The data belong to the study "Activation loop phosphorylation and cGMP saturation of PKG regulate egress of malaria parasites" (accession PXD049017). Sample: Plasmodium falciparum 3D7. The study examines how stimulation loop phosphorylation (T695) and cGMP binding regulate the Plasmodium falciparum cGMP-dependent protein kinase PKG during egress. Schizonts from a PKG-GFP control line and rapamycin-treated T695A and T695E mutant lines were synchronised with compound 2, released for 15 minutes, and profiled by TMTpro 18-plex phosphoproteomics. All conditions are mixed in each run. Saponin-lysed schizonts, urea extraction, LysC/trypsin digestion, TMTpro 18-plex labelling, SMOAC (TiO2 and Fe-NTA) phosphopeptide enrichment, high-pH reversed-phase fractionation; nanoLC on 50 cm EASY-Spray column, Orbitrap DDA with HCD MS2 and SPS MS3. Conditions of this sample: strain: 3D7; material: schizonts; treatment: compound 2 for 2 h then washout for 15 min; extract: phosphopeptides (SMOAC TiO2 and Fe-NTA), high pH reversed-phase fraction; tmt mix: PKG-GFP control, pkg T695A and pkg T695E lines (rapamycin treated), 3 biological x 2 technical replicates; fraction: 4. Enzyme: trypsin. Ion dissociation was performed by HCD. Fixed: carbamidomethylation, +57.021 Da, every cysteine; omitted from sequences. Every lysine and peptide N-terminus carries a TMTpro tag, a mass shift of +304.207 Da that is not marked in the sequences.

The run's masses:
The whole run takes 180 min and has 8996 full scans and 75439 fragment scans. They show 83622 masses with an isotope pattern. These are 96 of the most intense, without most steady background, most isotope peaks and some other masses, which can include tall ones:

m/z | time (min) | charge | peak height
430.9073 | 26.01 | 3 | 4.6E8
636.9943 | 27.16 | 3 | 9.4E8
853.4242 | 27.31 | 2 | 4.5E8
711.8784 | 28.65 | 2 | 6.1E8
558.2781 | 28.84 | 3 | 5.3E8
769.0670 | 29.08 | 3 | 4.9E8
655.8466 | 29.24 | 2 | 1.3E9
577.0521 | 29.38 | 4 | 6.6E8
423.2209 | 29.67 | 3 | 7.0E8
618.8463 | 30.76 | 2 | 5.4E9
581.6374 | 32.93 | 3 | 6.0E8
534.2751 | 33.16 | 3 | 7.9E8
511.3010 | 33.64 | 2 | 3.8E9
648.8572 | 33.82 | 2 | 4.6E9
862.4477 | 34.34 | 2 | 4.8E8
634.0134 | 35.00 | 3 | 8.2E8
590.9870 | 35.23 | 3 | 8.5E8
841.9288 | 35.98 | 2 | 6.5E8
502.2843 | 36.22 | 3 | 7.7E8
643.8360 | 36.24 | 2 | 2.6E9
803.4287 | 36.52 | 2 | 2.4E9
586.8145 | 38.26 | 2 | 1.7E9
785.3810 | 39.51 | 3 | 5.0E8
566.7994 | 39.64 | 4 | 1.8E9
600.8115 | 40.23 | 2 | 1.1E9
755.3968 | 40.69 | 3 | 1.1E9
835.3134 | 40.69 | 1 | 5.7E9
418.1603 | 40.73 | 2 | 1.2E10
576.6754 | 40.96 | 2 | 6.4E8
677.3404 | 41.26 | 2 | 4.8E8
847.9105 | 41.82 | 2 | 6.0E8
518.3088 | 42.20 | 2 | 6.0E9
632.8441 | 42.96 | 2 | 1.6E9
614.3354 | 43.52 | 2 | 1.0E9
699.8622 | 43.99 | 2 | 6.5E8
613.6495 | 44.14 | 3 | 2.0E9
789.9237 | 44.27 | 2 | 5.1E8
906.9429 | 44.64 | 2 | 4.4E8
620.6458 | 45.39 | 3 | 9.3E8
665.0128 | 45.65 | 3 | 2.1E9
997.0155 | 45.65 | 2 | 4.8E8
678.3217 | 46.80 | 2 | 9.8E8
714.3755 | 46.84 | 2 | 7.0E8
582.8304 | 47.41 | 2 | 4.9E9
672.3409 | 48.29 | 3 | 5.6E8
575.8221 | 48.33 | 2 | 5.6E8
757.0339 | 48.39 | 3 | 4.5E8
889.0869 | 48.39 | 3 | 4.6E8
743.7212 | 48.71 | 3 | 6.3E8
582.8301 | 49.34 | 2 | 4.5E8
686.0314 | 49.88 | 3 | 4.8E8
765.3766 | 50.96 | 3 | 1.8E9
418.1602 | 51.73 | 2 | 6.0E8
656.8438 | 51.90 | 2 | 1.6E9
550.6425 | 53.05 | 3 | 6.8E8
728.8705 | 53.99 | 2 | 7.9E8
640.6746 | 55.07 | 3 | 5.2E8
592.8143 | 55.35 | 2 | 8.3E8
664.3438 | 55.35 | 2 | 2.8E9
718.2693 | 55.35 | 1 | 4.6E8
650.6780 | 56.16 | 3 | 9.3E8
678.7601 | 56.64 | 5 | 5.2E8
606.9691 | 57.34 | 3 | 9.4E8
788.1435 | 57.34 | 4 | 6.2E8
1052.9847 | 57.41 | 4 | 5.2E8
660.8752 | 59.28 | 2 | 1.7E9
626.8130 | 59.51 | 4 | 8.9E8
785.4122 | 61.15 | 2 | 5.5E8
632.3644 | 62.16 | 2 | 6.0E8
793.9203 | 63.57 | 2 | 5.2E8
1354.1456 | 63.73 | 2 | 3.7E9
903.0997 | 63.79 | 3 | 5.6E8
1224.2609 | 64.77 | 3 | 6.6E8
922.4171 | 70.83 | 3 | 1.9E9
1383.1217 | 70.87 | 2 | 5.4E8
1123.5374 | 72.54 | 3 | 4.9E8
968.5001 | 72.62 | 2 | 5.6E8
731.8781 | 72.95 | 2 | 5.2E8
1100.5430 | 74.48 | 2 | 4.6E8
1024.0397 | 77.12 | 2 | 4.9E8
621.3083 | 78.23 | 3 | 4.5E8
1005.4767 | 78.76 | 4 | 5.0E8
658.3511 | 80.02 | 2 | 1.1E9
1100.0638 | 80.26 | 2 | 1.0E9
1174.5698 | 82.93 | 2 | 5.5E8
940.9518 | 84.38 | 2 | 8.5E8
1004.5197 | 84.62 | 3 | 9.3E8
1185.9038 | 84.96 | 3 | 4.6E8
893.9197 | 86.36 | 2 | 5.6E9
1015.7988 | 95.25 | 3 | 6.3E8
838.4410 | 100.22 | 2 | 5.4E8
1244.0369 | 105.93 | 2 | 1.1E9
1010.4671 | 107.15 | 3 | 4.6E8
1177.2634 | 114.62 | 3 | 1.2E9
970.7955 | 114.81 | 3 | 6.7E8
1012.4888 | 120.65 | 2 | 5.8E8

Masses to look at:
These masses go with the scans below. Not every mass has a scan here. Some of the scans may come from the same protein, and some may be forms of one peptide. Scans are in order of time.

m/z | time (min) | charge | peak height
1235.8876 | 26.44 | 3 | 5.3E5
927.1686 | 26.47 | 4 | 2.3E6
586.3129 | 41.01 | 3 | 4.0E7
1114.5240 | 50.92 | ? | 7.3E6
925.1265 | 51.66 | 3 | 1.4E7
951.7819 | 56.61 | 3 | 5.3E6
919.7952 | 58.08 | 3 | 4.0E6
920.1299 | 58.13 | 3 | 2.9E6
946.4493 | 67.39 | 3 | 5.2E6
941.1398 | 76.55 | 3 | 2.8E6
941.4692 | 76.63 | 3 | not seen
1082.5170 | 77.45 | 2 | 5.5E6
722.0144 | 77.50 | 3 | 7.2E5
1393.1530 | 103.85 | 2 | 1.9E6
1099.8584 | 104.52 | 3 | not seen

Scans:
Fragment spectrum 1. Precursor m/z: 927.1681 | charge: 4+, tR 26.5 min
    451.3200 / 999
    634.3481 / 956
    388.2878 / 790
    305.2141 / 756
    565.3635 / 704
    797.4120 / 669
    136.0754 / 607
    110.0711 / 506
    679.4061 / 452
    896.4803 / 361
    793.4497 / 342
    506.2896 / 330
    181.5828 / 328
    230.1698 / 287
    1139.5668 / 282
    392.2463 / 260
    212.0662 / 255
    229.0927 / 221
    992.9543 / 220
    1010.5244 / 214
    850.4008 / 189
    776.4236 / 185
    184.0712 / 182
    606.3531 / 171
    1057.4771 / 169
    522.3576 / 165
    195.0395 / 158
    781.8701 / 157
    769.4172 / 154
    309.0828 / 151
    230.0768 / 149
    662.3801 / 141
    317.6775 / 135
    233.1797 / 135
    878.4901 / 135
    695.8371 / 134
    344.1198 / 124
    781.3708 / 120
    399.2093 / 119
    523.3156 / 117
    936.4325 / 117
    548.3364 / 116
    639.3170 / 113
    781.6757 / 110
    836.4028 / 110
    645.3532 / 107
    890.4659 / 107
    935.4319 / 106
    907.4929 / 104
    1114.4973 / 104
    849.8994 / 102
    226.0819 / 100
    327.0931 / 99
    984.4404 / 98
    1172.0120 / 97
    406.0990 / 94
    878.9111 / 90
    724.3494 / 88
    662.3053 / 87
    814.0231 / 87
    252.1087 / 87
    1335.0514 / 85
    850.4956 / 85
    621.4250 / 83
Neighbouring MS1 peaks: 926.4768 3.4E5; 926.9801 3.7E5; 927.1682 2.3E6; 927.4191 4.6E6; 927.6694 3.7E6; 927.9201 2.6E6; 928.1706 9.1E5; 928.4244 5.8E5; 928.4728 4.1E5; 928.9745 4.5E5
Ions assigned: imm H = 110.07, imm Y = 136.08, int NN = 229.09, int ND = 230.08, int HN = 252.11, tag ion = 305.21, int NDN = 344.12, b1 = 392.25, y1 = 451.32, b2 = 506.29, y2-NH3 = 548.34, y2 = 565.36, a3 = 606.35, b3 = 634.35, y3-NH3 = 662.38, y3 = 679.41, b9²⁺ = 695.84, b10²⁺ = 724.35, a4 = 769.42, y4-NH3 = 776.42, b11²⁺ = 781.37, b11²⁺ iso1 = 781.87, y4 = 793.45, b4 = 797.41, b12²⁺ = 849.90, b12²⁺ iso1 = 850.40, y5-NH3 = 890.47, b5 = 896.48, y5 = 907.49, b14²⁺ = 935.43, b6 = 1010.52, b7 = 1139.57
Leading candidate: SNQYVNEHNGNHGNNENDNNDNNNNNK 0.99
Source protein: Uncharacterized protein (PF3D7_0730500, Q8IBF4)

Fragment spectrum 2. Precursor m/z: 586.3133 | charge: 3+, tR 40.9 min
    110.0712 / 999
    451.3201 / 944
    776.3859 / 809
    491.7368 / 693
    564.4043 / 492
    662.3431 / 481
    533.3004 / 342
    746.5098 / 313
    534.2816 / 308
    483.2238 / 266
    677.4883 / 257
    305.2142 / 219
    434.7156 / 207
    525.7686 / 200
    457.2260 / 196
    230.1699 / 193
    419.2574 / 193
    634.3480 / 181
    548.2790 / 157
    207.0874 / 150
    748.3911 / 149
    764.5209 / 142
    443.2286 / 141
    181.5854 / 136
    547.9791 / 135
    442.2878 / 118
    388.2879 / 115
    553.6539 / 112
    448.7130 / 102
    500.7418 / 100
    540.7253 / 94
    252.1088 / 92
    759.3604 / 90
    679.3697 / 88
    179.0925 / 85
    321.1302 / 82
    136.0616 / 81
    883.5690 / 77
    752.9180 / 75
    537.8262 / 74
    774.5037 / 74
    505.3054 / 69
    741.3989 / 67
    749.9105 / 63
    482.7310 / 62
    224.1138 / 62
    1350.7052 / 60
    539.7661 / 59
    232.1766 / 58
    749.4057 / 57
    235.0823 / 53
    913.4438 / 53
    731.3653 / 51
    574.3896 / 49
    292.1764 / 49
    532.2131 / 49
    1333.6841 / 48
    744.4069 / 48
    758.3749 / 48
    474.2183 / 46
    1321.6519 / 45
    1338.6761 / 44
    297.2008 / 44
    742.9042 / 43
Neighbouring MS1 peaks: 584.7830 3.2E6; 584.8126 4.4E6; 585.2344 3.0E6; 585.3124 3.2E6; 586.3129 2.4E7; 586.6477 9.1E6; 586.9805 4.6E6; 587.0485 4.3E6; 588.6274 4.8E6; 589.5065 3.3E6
Ions assigned: imm H = 110.07, int NH-CO = 224.11, int NH = 252.11, tag ion = 305.21, b1 = 419.26, y5-H3PO4²⁺ = 442.29, b5-NH3²⁺ = 448.71, y1 = 451.32, b5²⁺ = 457.23, b6-H3PO4²⁺ = 491.74, a2 = 505.31, b6-NH3²⁺ = 532.21, b2 = 533.30, b6²⁺ = 540.73, b7-H3PO4²⁺ = 548.28, precursor-H3PO4³⁺ = 553.65, y2 = 564.40, a3 = 634.35, b3 = 662.34, y3 = 677.49, y4-H3PO4 = 746.51, a4 = 748.39, b4-H2O = 758.37, b4-NH3 = 759.36, b4 = 776.39, y5-H3PO4 = 883.57, b5 = 913.44, y8-NH3 = 1321.65, y8 = 1338.68
Leading candidate: NNENHS[Phospho]LIK 0.99
Source protein: Uncharacterized protein (PF3D7_0730500, Q8IBF4)

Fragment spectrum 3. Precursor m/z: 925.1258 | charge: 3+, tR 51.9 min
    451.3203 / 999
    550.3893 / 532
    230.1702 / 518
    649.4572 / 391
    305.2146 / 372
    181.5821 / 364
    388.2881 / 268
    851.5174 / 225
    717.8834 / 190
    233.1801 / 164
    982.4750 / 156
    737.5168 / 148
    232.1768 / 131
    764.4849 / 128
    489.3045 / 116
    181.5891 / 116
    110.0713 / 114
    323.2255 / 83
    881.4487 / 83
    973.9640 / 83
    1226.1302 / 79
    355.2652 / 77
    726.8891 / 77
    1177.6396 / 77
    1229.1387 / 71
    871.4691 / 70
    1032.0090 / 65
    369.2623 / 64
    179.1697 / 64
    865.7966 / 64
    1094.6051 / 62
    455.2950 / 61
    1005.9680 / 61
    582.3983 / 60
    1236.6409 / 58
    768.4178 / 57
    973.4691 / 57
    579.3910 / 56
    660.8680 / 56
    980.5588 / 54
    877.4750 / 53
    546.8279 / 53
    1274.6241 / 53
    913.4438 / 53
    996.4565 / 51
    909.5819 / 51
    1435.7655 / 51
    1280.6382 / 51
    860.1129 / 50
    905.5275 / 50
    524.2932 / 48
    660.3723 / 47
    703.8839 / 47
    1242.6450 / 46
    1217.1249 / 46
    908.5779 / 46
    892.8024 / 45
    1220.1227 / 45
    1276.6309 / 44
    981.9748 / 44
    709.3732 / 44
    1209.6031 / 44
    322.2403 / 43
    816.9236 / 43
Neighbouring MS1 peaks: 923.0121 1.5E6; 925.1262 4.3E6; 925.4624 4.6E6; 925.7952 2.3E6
Ions assigned: tag ion = 305.21, b1²⁺ = 369.26, y1 = 451.32, b4-H3PO4²⁺ = 489.30, y2 = 550.39, y3 = 649.46, b7-H3PO4²⁺ = 660.37, b7-H3PO4²⁺ iso1 = 660.87, b8-H3PO4²⁺ = 717.88, b1 = 737.52, y4 = 764.48, y5 = 851.52, b3 = 908.58, b3 iso1 = 909.58, y6 = 980.56, y7 = 1094.61, y8-CH4SO = 1177.64
Leading candidate: KGNS[Phospho]NNNDM[Oxidation]NESDVVK 0.99
Source protein: Uncharacterized protein (PF3D7_0730500, Q8IBF4)

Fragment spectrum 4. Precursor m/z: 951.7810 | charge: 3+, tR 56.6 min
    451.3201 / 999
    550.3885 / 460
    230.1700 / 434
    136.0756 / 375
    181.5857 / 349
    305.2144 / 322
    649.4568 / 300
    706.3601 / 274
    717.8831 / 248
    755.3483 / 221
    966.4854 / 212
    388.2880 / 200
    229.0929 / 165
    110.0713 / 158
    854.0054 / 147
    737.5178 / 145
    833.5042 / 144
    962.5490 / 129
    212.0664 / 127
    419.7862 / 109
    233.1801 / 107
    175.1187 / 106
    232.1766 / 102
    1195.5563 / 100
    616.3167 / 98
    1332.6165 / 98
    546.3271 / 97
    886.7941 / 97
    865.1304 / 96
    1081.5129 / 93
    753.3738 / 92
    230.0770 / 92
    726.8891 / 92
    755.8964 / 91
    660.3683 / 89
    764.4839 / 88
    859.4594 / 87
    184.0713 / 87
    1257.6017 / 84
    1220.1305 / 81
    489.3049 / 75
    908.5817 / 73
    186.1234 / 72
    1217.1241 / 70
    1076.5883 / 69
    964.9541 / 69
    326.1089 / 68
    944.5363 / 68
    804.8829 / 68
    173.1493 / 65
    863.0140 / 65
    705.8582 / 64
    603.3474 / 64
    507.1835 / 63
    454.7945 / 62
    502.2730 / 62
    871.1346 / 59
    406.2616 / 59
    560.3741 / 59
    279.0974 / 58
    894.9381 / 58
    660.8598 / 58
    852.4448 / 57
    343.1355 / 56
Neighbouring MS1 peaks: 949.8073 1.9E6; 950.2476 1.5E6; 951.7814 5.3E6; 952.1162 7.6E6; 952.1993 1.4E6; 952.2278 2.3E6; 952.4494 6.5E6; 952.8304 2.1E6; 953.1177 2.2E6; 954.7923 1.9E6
Compared with scan 3, this peptide measures about 79.97 Da heavier. Recurring here: scan 3's b1, b3, y1, y2, y3 and y4.
Ions assigned: tag ion = 305.21, int NNN = 343.14, y1 = 451.32, b3²⁺ = 454.79, b4-H3PO4²⁺ = 489.30, b5-H3PO4²⁺ = 546.33, y2 = 550.39, b6-H3PO4²⁺ = 603.35, y3 = 649.46, b7-H3PO4²⁺ = 660.37, b8-H3PO4²⁺ = 717.88, b1 = 737.52, y4 = 764.48, y5-H3PO4 = 833.50, b3 = 908.58, y6-H3PO4 = 962.55, y7-H3PO4 = 1076.59, y8-CH4SO = 1257.60
Leading candidate: KGNS[Phospho]NNNDM[Oxidation]NES[Phospho]DVVK 0.99
Source protein: Uncharacterized protein (PF3D7_0730500, Q8IBF4)

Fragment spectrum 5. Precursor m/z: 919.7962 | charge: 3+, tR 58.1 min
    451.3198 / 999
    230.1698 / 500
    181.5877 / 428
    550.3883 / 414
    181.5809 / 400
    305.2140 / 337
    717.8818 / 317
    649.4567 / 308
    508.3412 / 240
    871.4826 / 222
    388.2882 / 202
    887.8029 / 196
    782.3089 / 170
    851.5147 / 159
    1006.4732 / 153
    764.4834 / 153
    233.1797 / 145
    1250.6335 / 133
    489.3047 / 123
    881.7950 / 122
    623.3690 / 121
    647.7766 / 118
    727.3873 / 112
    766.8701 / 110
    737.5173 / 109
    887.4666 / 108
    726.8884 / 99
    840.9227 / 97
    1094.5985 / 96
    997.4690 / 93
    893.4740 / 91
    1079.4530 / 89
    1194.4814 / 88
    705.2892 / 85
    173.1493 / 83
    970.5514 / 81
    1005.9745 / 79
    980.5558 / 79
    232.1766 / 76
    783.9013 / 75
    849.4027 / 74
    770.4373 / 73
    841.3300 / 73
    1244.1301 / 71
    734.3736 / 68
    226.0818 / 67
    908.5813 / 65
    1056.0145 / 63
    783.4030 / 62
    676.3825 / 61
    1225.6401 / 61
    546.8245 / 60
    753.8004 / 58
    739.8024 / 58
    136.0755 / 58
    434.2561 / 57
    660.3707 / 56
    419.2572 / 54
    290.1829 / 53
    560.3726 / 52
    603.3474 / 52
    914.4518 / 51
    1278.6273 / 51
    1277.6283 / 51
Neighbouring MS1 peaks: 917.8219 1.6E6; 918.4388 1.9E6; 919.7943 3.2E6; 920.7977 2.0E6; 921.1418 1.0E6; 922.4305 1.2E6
Compared with scan 3, the neutral mass is about 15.99 Da lighter. The peaks in common include that scan's b3, y1, y2, y3, y4, y5, y6 and y7.
Ions assigned: tag ion = 305.21, y1 = 451.32, b4-H3PO4²⁺ = 489.30, y2 = 550.39, b6-H3PO4²⁺ = 603.35, y3 = 649.46, b7-H3PO4²⁺ = 660.37, b8-H3PO4²⁺ = 717.88, b1 = 737.52, y4 = 764.48, b8²⁺ = 766.87, b9-H3PO4²⁺ = 783.40, b9-H3PO4²⁺ iso1 = 783.90, y5 = 851.51, b3 = 908.58, y6 = 980.56, b13-H3PO4²⁺ = 1005.97, b13-H3PO4²⁺ iso1 = 1006.47, y7 = 1094.60, y8 = 1225.64
Leading candidate: KGNS[Phospho]NNNDMNESDVVK 0.99
Source protein: Uncharacterized protein (PF3D7_0730500, Q8IBF4)

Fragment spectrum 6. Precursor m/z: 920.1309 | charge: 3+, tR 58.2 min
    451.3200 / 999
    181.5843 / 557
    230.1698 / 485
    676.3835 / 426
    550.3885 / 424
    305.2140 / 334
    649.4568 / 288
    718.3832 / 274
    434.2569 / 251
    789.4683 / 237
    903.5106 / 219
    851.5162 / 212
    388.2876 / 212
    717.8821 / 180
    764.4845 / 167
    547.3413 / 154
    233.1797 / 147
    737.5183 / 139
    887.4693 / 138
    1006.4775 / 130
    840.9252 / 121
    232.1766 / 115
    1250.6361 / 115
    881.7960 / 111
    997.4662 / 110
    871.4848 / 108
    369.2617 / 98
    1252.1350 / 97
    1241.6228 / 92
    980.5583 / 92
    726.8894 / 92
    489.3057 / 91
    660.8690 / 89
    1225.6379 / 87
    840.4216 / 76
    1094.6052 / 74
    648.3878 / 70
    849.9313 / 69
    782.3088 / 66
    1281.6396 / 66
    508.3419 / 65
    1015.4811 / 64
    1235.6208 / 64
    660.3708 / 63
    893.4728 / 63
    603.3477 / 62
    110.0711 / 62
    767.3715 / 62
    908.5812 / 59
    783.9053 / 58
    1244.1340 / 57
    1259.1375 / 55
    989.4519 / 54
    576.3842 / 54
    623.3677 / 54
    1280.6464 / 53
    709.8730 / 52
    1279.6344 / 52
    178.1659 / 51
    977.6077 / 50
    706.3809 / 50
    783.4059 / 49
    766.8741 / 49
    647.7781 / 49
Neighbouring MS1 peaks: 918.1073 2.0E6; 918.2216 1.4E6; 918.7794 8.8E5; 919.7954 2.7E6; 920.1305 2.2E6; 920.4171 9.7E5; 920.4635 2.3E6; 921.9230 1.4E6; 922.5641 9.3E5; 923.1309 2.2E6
Ions assigned: tag ion = 305.21, b1²⁺ = 369.26, y1 = 451.32, b4-H3PO4²⁺ = 489.31, y2 = 550.39, b6-H3PO4²⁺ = 603.35, y3 = 649.46, b7-H3PO4²⁺ = 660.37, b7-H3PO4²⁺ iso1 = 660.87, b8-H3PO4²⁺ = 717.88, b8-H3PO4²⁺ iso1 = 718.38, b1 = 737.52, y4 = 764.48, b8²⁺ = 766.87, b8²⁺ iso1 = 767.37, b9-H3PO4²⁺ = 783.41, b9-H3PO4²⁺ iso1 = 783.91, b10-H3PO4²⁺ = 840.42, b10-H3PO4²⁺ iso1 = 840.93, y5 = 851.52, b3 = 908.58, b4-H3PO4 = 977.61, y6 = 980.56, y7 = 1094.61, y8 = 1225.64
Leading candidate: KGNS[Phospho]NNNDMNESDVVK picked at isotope +1 0.99
Source protein: Uncharacterized protein (PF3D7_0730500, Q8IBF4)

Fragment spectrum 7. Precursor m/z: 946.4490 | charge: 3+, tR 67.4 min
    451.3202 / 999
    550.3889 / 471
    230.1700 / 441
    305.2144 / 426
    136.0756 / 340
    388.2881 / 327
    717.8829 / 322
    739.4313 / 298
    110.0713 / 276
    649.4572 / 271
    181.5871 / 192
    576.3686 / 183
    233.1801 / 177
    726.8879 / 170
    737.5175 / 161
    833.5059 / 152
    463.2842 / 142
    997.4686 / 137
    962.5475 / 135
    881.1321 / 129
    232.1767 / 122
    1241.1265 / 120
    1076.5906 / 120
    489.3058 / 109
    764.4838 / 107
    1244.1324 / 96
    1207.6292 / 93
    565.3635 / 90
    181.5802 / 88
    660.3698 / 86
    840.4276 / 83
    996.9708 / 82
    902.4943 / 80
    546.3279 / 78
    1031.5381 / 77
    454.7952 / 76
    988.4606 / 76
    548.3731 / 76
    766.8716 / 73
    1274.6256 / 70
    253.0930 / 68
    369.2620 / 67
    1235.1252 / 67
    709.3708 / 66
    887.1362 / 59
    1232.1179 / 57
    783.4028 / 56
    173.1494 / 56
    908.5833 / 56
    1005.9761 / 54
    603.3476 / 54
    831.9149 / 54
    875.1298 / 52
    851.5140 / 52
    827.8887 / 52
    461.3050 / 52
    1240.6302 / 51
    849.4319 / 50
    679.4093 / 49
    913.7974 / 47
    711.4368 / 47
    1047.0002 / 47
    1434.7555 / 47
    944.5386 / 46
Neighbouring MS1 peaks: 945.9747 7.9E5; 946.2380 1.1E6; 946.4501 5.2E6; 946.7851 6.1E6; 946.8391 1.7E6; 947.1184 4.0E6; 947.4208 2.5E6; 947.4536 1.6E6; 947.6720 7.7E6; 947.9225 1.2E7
Against scan 5, this peptide measures about 79.96 Da heavier. Recurring here: that scan's b1, b3, b8²⁺, y1, y2, y3 and y4.
Ions assigned: tag ion = 305.21, b1²⁺ = 369.26, y1 = 451.32, b3²⁺ = 454.80, b4-H3PO4²⁺ = 489.31, b5-H3PO4²⁺ = 546.33, y2 = 550.39, b6-H3PO4²⁺ = 603.35, y3 = 649.46, b7-H3PO4²⁺ = 660.37, b8-H3PO4²⁺ = 717.88, b1 = 737.52, y4 = 764.48, b8²⁺ = 766.87, b9-H3PO4²⁺ = 783.40, y5-H3PO4 = 833.51, b10-H3PO4²⁺ = 840.43, b3 = 908.58, precursor-H3PO4³⁺ = 913.80, y6-H3PO4 = 962.55, y7-H3PO4 = 1076.59, y8-H3PO4 = 1207.63, b8-H3PO4 = 1434.76
Leading candidate: KGNS[Phospho]NNNDMNES[Phospho]DVVK 0.99
Source protein: Uncharacterized protein (PF3D7_0730500, Q8IBF4)

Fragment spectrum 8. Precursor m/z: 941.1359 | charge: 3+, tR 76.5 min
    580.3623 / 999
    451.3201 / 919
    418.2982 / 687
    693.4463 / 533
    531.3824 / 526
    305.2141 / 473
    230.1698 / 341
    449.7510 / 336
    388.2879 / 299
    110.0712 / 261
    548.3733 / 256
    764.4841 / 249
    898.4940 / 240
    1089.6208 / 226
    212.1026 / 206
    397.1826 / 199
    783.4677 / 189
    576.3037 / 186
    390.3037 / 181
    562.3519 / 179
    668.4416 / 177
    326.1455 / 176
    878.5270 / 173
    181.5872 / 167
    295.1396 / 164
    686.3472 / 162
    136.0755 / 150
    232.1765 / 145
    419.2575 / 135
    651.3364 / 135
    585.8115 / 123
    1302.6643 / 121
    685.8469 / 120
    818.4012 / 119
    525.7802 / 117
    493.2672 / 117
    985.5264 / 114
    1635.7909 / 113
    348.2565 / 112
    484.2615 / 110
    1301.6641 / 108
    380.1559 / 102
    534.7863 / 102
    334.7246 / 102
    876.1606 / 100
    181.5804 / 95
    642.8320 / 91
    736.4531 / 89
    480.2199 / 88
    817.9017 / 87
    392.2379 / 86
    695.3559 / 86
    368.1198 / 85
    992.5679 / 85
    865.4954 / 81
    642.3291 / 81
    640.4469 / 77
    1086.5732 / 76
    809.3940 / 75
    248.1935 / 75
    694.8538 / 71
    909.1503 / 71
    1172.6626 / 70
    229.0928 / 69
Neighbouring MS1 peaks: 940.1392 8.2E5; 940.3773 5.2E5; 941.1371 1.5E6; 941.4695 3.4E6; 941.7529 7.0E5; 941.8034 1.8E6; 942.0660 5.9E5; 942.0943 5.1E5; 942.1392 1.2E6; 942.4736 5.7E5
Ions assigned: imm H = 110.07, imm Y = 136.08, int PN = 212.10, int NN = 229.09, tag ion = 305.21, int PNN = 326.15, b3²⁺ = 334.72, int HDD = 368.12, a1 = 390.30, b4²⁺ = 392.24, int PNNA = 397.18, b1 = 418.30, b5²⁺ = 449.75, y1 = 451.32, b6-H2O²⁺ = 484.26, b6²⁺ = 493.27, b2 = 531.38, b7-H2O²⁺ = 534.79, y2-H2O = 562.35, y2 = 580.36, a3 = 640.45, b9-H2O²⁺ = 642.33, b9-H2O²⁺ iso1 = 642.83, b9²⁺ = 651.34, b3 = 668.44, b10-H2O²⁺ = 685.85, b10-H2O²⁺ iso1 = 686.35, y3 = 693.45, b10²⁺ = 694.85, b10²⁺ iso1 = 695.36, y4 = 764.48, b4 = 783.47, y5 = 878.53, b5 = 898.49, b6 = 985.53, y6 = 992.57, b7 = 1086.57, y7 = 1089.62, y8-H3PO4 = 1172.66, b9 = 1301.66, b9 iso1 = 1302.66
Leading candidate: IIHDDSTTNSYT[Phospho]PNNAIEK 0.65; IIHDDSTTNS[Phospho]YTPNNAIEK 0.15; IIHDDSTT[Phospho]NSYTPNNAIEK 0.05; IIHDDST[Phospho]TNSYTPNNAIEK 0.05
Same sequence; the site is what is uncertain.
Source protein: Uncharacterized protein (PF3D7_0730500, Q8IBF4)

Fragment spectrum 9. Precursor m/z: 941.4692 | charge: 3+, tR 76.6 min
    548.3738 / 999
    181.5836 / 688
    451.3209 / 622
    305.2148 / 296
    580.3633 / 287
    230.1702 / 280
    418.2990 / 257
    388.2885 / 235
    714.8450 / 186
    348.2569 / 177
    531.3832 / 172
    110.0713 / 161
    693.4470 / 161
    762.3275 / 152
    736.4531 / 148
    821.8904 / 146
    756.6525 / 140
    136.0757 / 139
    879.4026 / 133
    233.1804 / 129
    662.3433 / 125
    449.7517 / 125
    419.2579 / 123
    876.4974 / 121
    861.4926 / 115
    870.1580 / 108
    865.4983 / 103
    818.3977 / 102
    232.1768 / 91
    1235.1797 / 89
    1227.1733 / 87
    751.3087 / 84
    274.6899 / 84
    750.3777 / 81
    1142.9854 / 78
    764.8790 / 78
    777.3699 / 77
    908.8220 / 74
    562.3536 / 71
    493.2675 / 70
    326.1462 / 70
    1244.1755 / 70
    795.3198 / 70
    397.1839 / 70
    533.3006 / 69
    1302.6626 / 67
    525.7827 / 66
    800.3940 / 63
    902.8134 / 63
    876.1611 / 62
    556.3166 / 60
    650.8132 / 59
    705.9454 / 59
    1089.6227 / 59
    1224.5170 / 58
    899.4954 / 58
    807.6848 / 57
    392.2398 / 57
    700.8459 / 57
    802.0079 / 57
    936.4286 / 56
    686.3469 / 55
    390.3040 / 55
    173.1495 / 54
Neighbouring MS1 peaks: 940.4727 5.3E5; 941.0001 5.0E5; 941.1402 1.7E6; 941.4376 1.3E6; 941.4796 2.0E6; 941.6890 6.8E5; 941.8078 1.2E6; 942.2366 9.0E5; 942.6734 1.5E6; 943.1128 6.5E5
Ions assigned: imm H = 110.07, imm Y = 136.08, tag ion = 305.21, int PNN = 326.15, a1 = 390.30, b4²⁺ = 392.24, int PNNA = 397.18, b1 = 418.30, b5²⁺ = 449.75, y1 = 451.32, b6²⁺ = 493.27, b2 = 531.38, y2-H2O = 562.35, y2 = 580.36, b10-NH3²⁺ = 686.35, y3 = 693.45, y7 = 1089.62
Leading candidate: IIHDDSTTNSYT[Phospho]PNNAIEK picked at isotope +1 0.35; IIHDDSTTNSY[Phospho]TPNNAIEK picked at isotope +1 0.25; IIHDDSTTNS[Phospho]YTPNNAIEK picked at isotope +1 0.15; IIHDDST[Phospho]TNSYTPNNAIEK picked at isotope +1 0.05; another sequence or form 0.20
Same sequence; the site is what is uncertain.
Source protein: Uncharacterized protein (PF3D7_0730500, Q8IBF4)

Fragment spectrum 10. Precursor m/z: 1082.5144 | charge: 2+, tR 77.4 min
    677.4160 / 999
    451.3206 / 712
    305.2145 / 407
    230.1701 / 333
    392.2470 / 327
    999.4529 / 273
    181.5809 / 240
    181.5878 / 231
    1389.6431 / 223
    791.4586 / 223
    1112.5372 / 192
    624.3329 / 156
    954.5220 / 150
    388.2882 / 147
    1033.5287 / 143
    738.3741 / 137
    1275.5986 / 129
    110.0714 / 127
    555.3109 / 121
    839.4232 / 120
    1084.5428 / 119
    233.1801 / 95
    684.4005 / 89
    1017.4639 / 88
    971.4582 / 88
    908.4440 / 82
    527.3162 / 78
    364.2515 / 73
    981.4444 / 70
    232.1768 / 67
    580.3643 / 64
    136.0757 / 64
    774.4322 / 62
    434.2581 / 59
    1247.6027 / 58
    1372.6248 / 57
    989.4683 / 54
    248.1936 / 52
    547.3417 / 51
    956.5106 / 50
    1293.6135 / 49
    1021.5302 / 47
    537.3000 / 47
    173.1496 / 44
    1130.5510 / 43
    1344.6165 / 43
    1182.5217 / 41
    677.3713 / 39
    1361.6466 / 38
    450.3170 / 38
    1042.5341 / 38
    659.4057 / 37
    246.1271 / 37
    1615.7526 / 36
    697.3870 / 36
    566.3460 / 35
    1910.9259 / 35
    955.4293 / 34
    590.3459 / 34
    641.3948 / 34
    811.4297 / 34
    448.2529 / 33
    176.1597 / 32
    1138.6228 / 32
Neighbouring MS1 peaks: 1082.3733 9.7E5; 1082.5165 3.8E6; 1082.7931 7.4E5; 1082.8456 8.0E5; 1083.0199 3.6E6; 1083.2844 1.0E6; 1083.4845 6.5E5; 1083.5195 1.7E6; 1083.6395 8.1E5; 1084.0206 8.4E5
Ions assigned: imm Y = 136.08, tag ion = 305.21, a1 = 364.25, b1 = 392.25, y1 = 451.32, a2 = 527.32, b2-H2O = 537.30, b2 = 555.31, y2 = 580.36, b3-H3PO4 = 624.33, y3-H2O = 659.41, y3 = 677.42, b4-H3PO4 = 738.37, y4-NH3 = 774.43, y4 = 791.46, b5-H3PO4 = 839.42, y5 = 954.52, b6-H3PO4 = 999.45, precursor-H3PO4²⁺ = 1033.53, b7-H3PO4 = 1112.54, b8-H3PO4 = 1275.60, b9-H3PO4 = 1389.64, b11-H3PO4 = 1615.75
Leading candidate: SYS[Phospho]NTCIYNPEK 0.85; SYSNT[Phospho]CIYNPEK 0.15
Same sequence; the site is what is uncertain.
Source protein: Uncharacterized protein (PF3D7_0730500, Q8IBF4)

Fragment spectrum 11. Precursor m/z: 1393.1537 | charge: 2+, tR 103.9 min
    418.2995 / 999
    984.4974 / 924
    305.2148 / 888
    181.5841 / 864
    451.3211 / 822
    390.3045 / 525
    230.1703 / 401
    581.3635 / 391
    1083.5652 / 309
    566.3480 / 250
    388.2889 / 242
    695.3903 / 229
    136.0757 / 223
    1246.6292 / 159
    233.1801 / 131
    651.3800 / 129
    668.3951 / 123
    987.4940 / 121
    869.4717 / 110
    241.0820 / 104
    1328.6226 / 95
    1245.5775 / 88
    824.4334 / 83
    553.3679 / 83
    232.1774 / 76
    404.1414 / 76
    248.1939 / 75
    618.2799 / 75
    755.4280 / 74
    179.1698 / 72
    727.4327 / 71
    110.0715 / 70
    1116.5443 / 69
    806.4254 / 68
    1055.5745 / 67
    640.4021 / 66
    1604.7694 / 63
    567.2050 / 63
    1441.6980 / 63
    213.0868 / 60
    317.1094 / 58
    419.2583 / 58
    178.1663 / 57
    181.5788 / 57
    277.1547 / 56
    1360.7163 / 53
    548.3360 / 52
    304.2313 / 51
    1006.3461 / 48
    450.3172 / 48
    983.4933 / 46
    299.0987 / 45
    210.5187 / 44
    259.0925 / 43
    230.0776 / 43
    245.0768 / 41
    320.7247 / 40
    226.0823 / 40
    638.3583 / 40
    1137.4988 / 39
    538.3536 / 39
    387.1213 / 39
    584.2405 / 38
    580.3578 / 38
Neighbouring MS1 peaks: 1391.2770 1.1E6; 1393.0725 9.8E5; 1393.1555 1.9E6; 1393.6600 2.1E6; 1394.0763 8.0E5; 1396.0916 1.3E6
Ions assigned: imm Y = 136.08, int ND = 230.08, int EE-H2O = 241.08, int ED = 245.08, int EE = 259.09, int YL = 277.15, int SND-H2O = 299.10, tag ion = 305.21, int SND = 317.11, a1 = 390.30, int SSND = 404.14, b1 = 418.30, y1 = 451.32, y2-H2O = 548.34, a2 = 553.37, y2 = 566.35, b2 = 581.36, a3 = 640.40, b3 = 668.40, y3 = 695.39, a4 = 727.43, b4 = 755.43, y4-H2O = 806.43, y4 = 824.43, b5 = 869.47, b6 = 984.50, y5 = 987.49, a7 = 1055.57, b7 = 1083.57, y6 = 1116.54, y7 = 1245.58, b8 = 1246.63, y8-H3PO4 = 1328.62, y9-H3PO4 = 1441.70, y10-H3PO4 = 1604.77
Leading candidate: IYSSNDVYLT[Phospho]EEYEEDK 0.99
Source protein: Uncharacterized protein (PF3D7_0730500, Q8IBF4)

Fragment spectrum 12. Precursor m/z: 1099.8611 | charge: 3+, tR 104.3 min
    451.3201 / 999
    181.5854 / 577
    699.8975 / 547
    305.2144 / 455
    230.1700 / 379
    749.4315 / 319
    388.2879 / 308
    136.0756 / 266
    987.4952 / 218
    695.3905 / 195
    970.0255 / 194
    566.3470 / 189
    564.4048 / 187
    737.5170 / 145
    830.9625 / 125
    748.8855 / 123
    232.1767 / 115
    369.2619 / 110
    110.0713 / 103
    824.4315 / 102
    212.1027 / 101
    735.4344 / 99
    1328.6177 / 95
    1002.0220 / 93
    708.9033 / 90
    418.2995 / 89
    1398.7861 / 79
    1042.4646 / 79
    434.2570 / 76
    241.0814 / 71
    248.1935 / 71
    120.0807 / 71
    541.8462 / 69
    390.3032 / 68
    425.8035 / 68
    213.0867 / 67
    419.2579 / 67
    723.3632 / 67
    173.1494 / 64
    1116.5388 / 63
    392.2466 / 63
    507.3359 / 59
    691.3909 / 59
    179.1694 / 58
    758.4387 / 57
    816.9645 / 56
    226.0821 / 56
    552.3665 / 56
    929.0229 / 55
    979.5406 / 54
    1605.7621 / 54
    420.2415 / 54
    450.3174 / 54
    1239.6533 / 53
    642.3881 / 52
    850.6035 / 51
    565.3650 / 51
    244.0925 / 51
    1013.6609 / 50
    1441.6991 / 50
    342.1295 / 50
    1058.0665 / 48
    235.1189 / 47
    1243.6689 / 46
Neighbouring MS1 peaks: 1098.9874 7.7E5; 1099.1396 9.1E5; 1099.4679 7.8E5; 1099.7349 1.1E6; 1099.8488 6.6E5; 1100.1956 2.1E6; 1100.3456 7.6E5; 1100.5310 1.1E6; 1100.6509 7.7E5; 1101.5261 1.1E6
Against scan 11, this peptide measures about 512.27 Da heavier. Recurring here: that scan's y1, y2, y3, y4, y5 and y6.
Ions assigned: imm Y = 136.08, tag ion = 305.21, b1²⁺ = 369.26, b2²⁺ = 425.80, y1 = 451.32, b3²⁺ = 507.34, b4-H3PO4²⁺ = 541.85, y2 = 566.35, b6-H3PO4²⁺ = 642.39, y3 = 695.39, b7-H3PO4²⁺ = 699.90, b1 = 737.52, b7²⁺ = 748.89, b8-H3PO4²⁺ = 749.43, y4 = 824.43, b9-H3PO4²⁺ = 830.96, b2 = 850.60, y5 = 987.50, b3 = 1013.66, y6 = 1116.54, y8-H3PO4 = 1328.62, b7-H3PO4 = 1398.79, y9-H3PO4 = 1441.70
Leading candidate: KIYS[Phospho]SNDVYLT[Phospho]EEYEEDK 0.95; KIYSS[Phospho]NDVYLT[Phospho]EEYEEDK 0.05
Same sequence; the site is what is uncertain.
Source protein: Uncharacterized protein (PF3D7_0730500, Q8IBF4)

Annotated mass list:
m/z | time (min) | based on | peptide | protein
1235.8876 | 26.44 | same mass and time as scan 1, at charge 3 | SNQYVNEHNGNHGNNENDNNDNNNNNK | Uncharacterized protein (Q8IBF4)
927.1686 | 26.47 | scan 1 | SNQYVNEHNGNHGNNENDNNDNNNNNK | Uncharacterized protein (Q8IBF4)
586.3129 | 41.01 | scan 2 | NNENHS[Phospho]LIK | Uncharacterized protein (Q8IBF4)
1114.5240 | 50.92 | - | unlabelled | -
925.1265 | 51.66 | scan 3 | KGNS[Phospho]NNNDM[Oxidation]NESDVVK | Uncharacterized protein (Q8IBF4)
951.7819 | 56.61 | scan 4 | KGNS[Phospho]NNNDM[Oxidation]NES[Phospho]DVVK | Uncharacterized protein (Q8IBF4)
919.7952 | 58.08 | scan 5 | KGNS[Phospho]NNNDMNESDVVK | Uncharacterized protein (Q8IBF4)
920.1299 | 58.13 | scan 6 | KGNS[Phospho]NNNDMNESDVVK picked at isotope +1 | Uncharacterized protein (Q8IBF4)
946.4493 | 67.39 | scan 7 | KGNS[Phospho]NNNDMNES[Phospho]DVVK | Uncharacterized protein (Q8IBF4)
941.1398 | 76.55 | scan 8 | IIHDDSTTNSYT[Phospho]PNNAIEK (site uncertain) | Uncharacterized protein (Q8IBF4)
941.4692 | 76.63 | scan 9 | IIHDDSTTNSYT[Phospho]PNNAIEK picked at isotope +1 (site uncertain) | Uncharacterized protein (Q8IBF4)
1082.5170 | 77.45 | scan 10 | SYS[Phospho]NTCIYNPEK (site uncertain) | Uncharacterized protein (Q8IBF4)
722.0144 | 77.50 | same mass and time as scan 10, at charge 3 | SYS[Phospho]NTCIYNPEK (site uncertain) | Uncharacterized protein (Q8IBF4)
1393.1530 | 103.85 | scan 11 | IYSSNDVYLT[Phospho]EEYEEDK | Uncharacterized protein (Q8IBF4)
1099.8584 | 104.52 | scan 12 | KIYS[Phospho]SNDVYLT[Phospho]EEYEEDK (site uncertain) | Uncharacterized protein (Q8IBF4)

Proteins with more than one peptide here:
- Scans 1, 2, 3, 4, 5, 6, 7, 8, 9, 10, 11 and 12: 7 peptides of Uncharacterized protein (PF3D7_0730500, Q8IBF4). These scans cover residues 57-75, 291-306, 477-503, 590-607, 693-704 and 934-942 of its 2773 residues.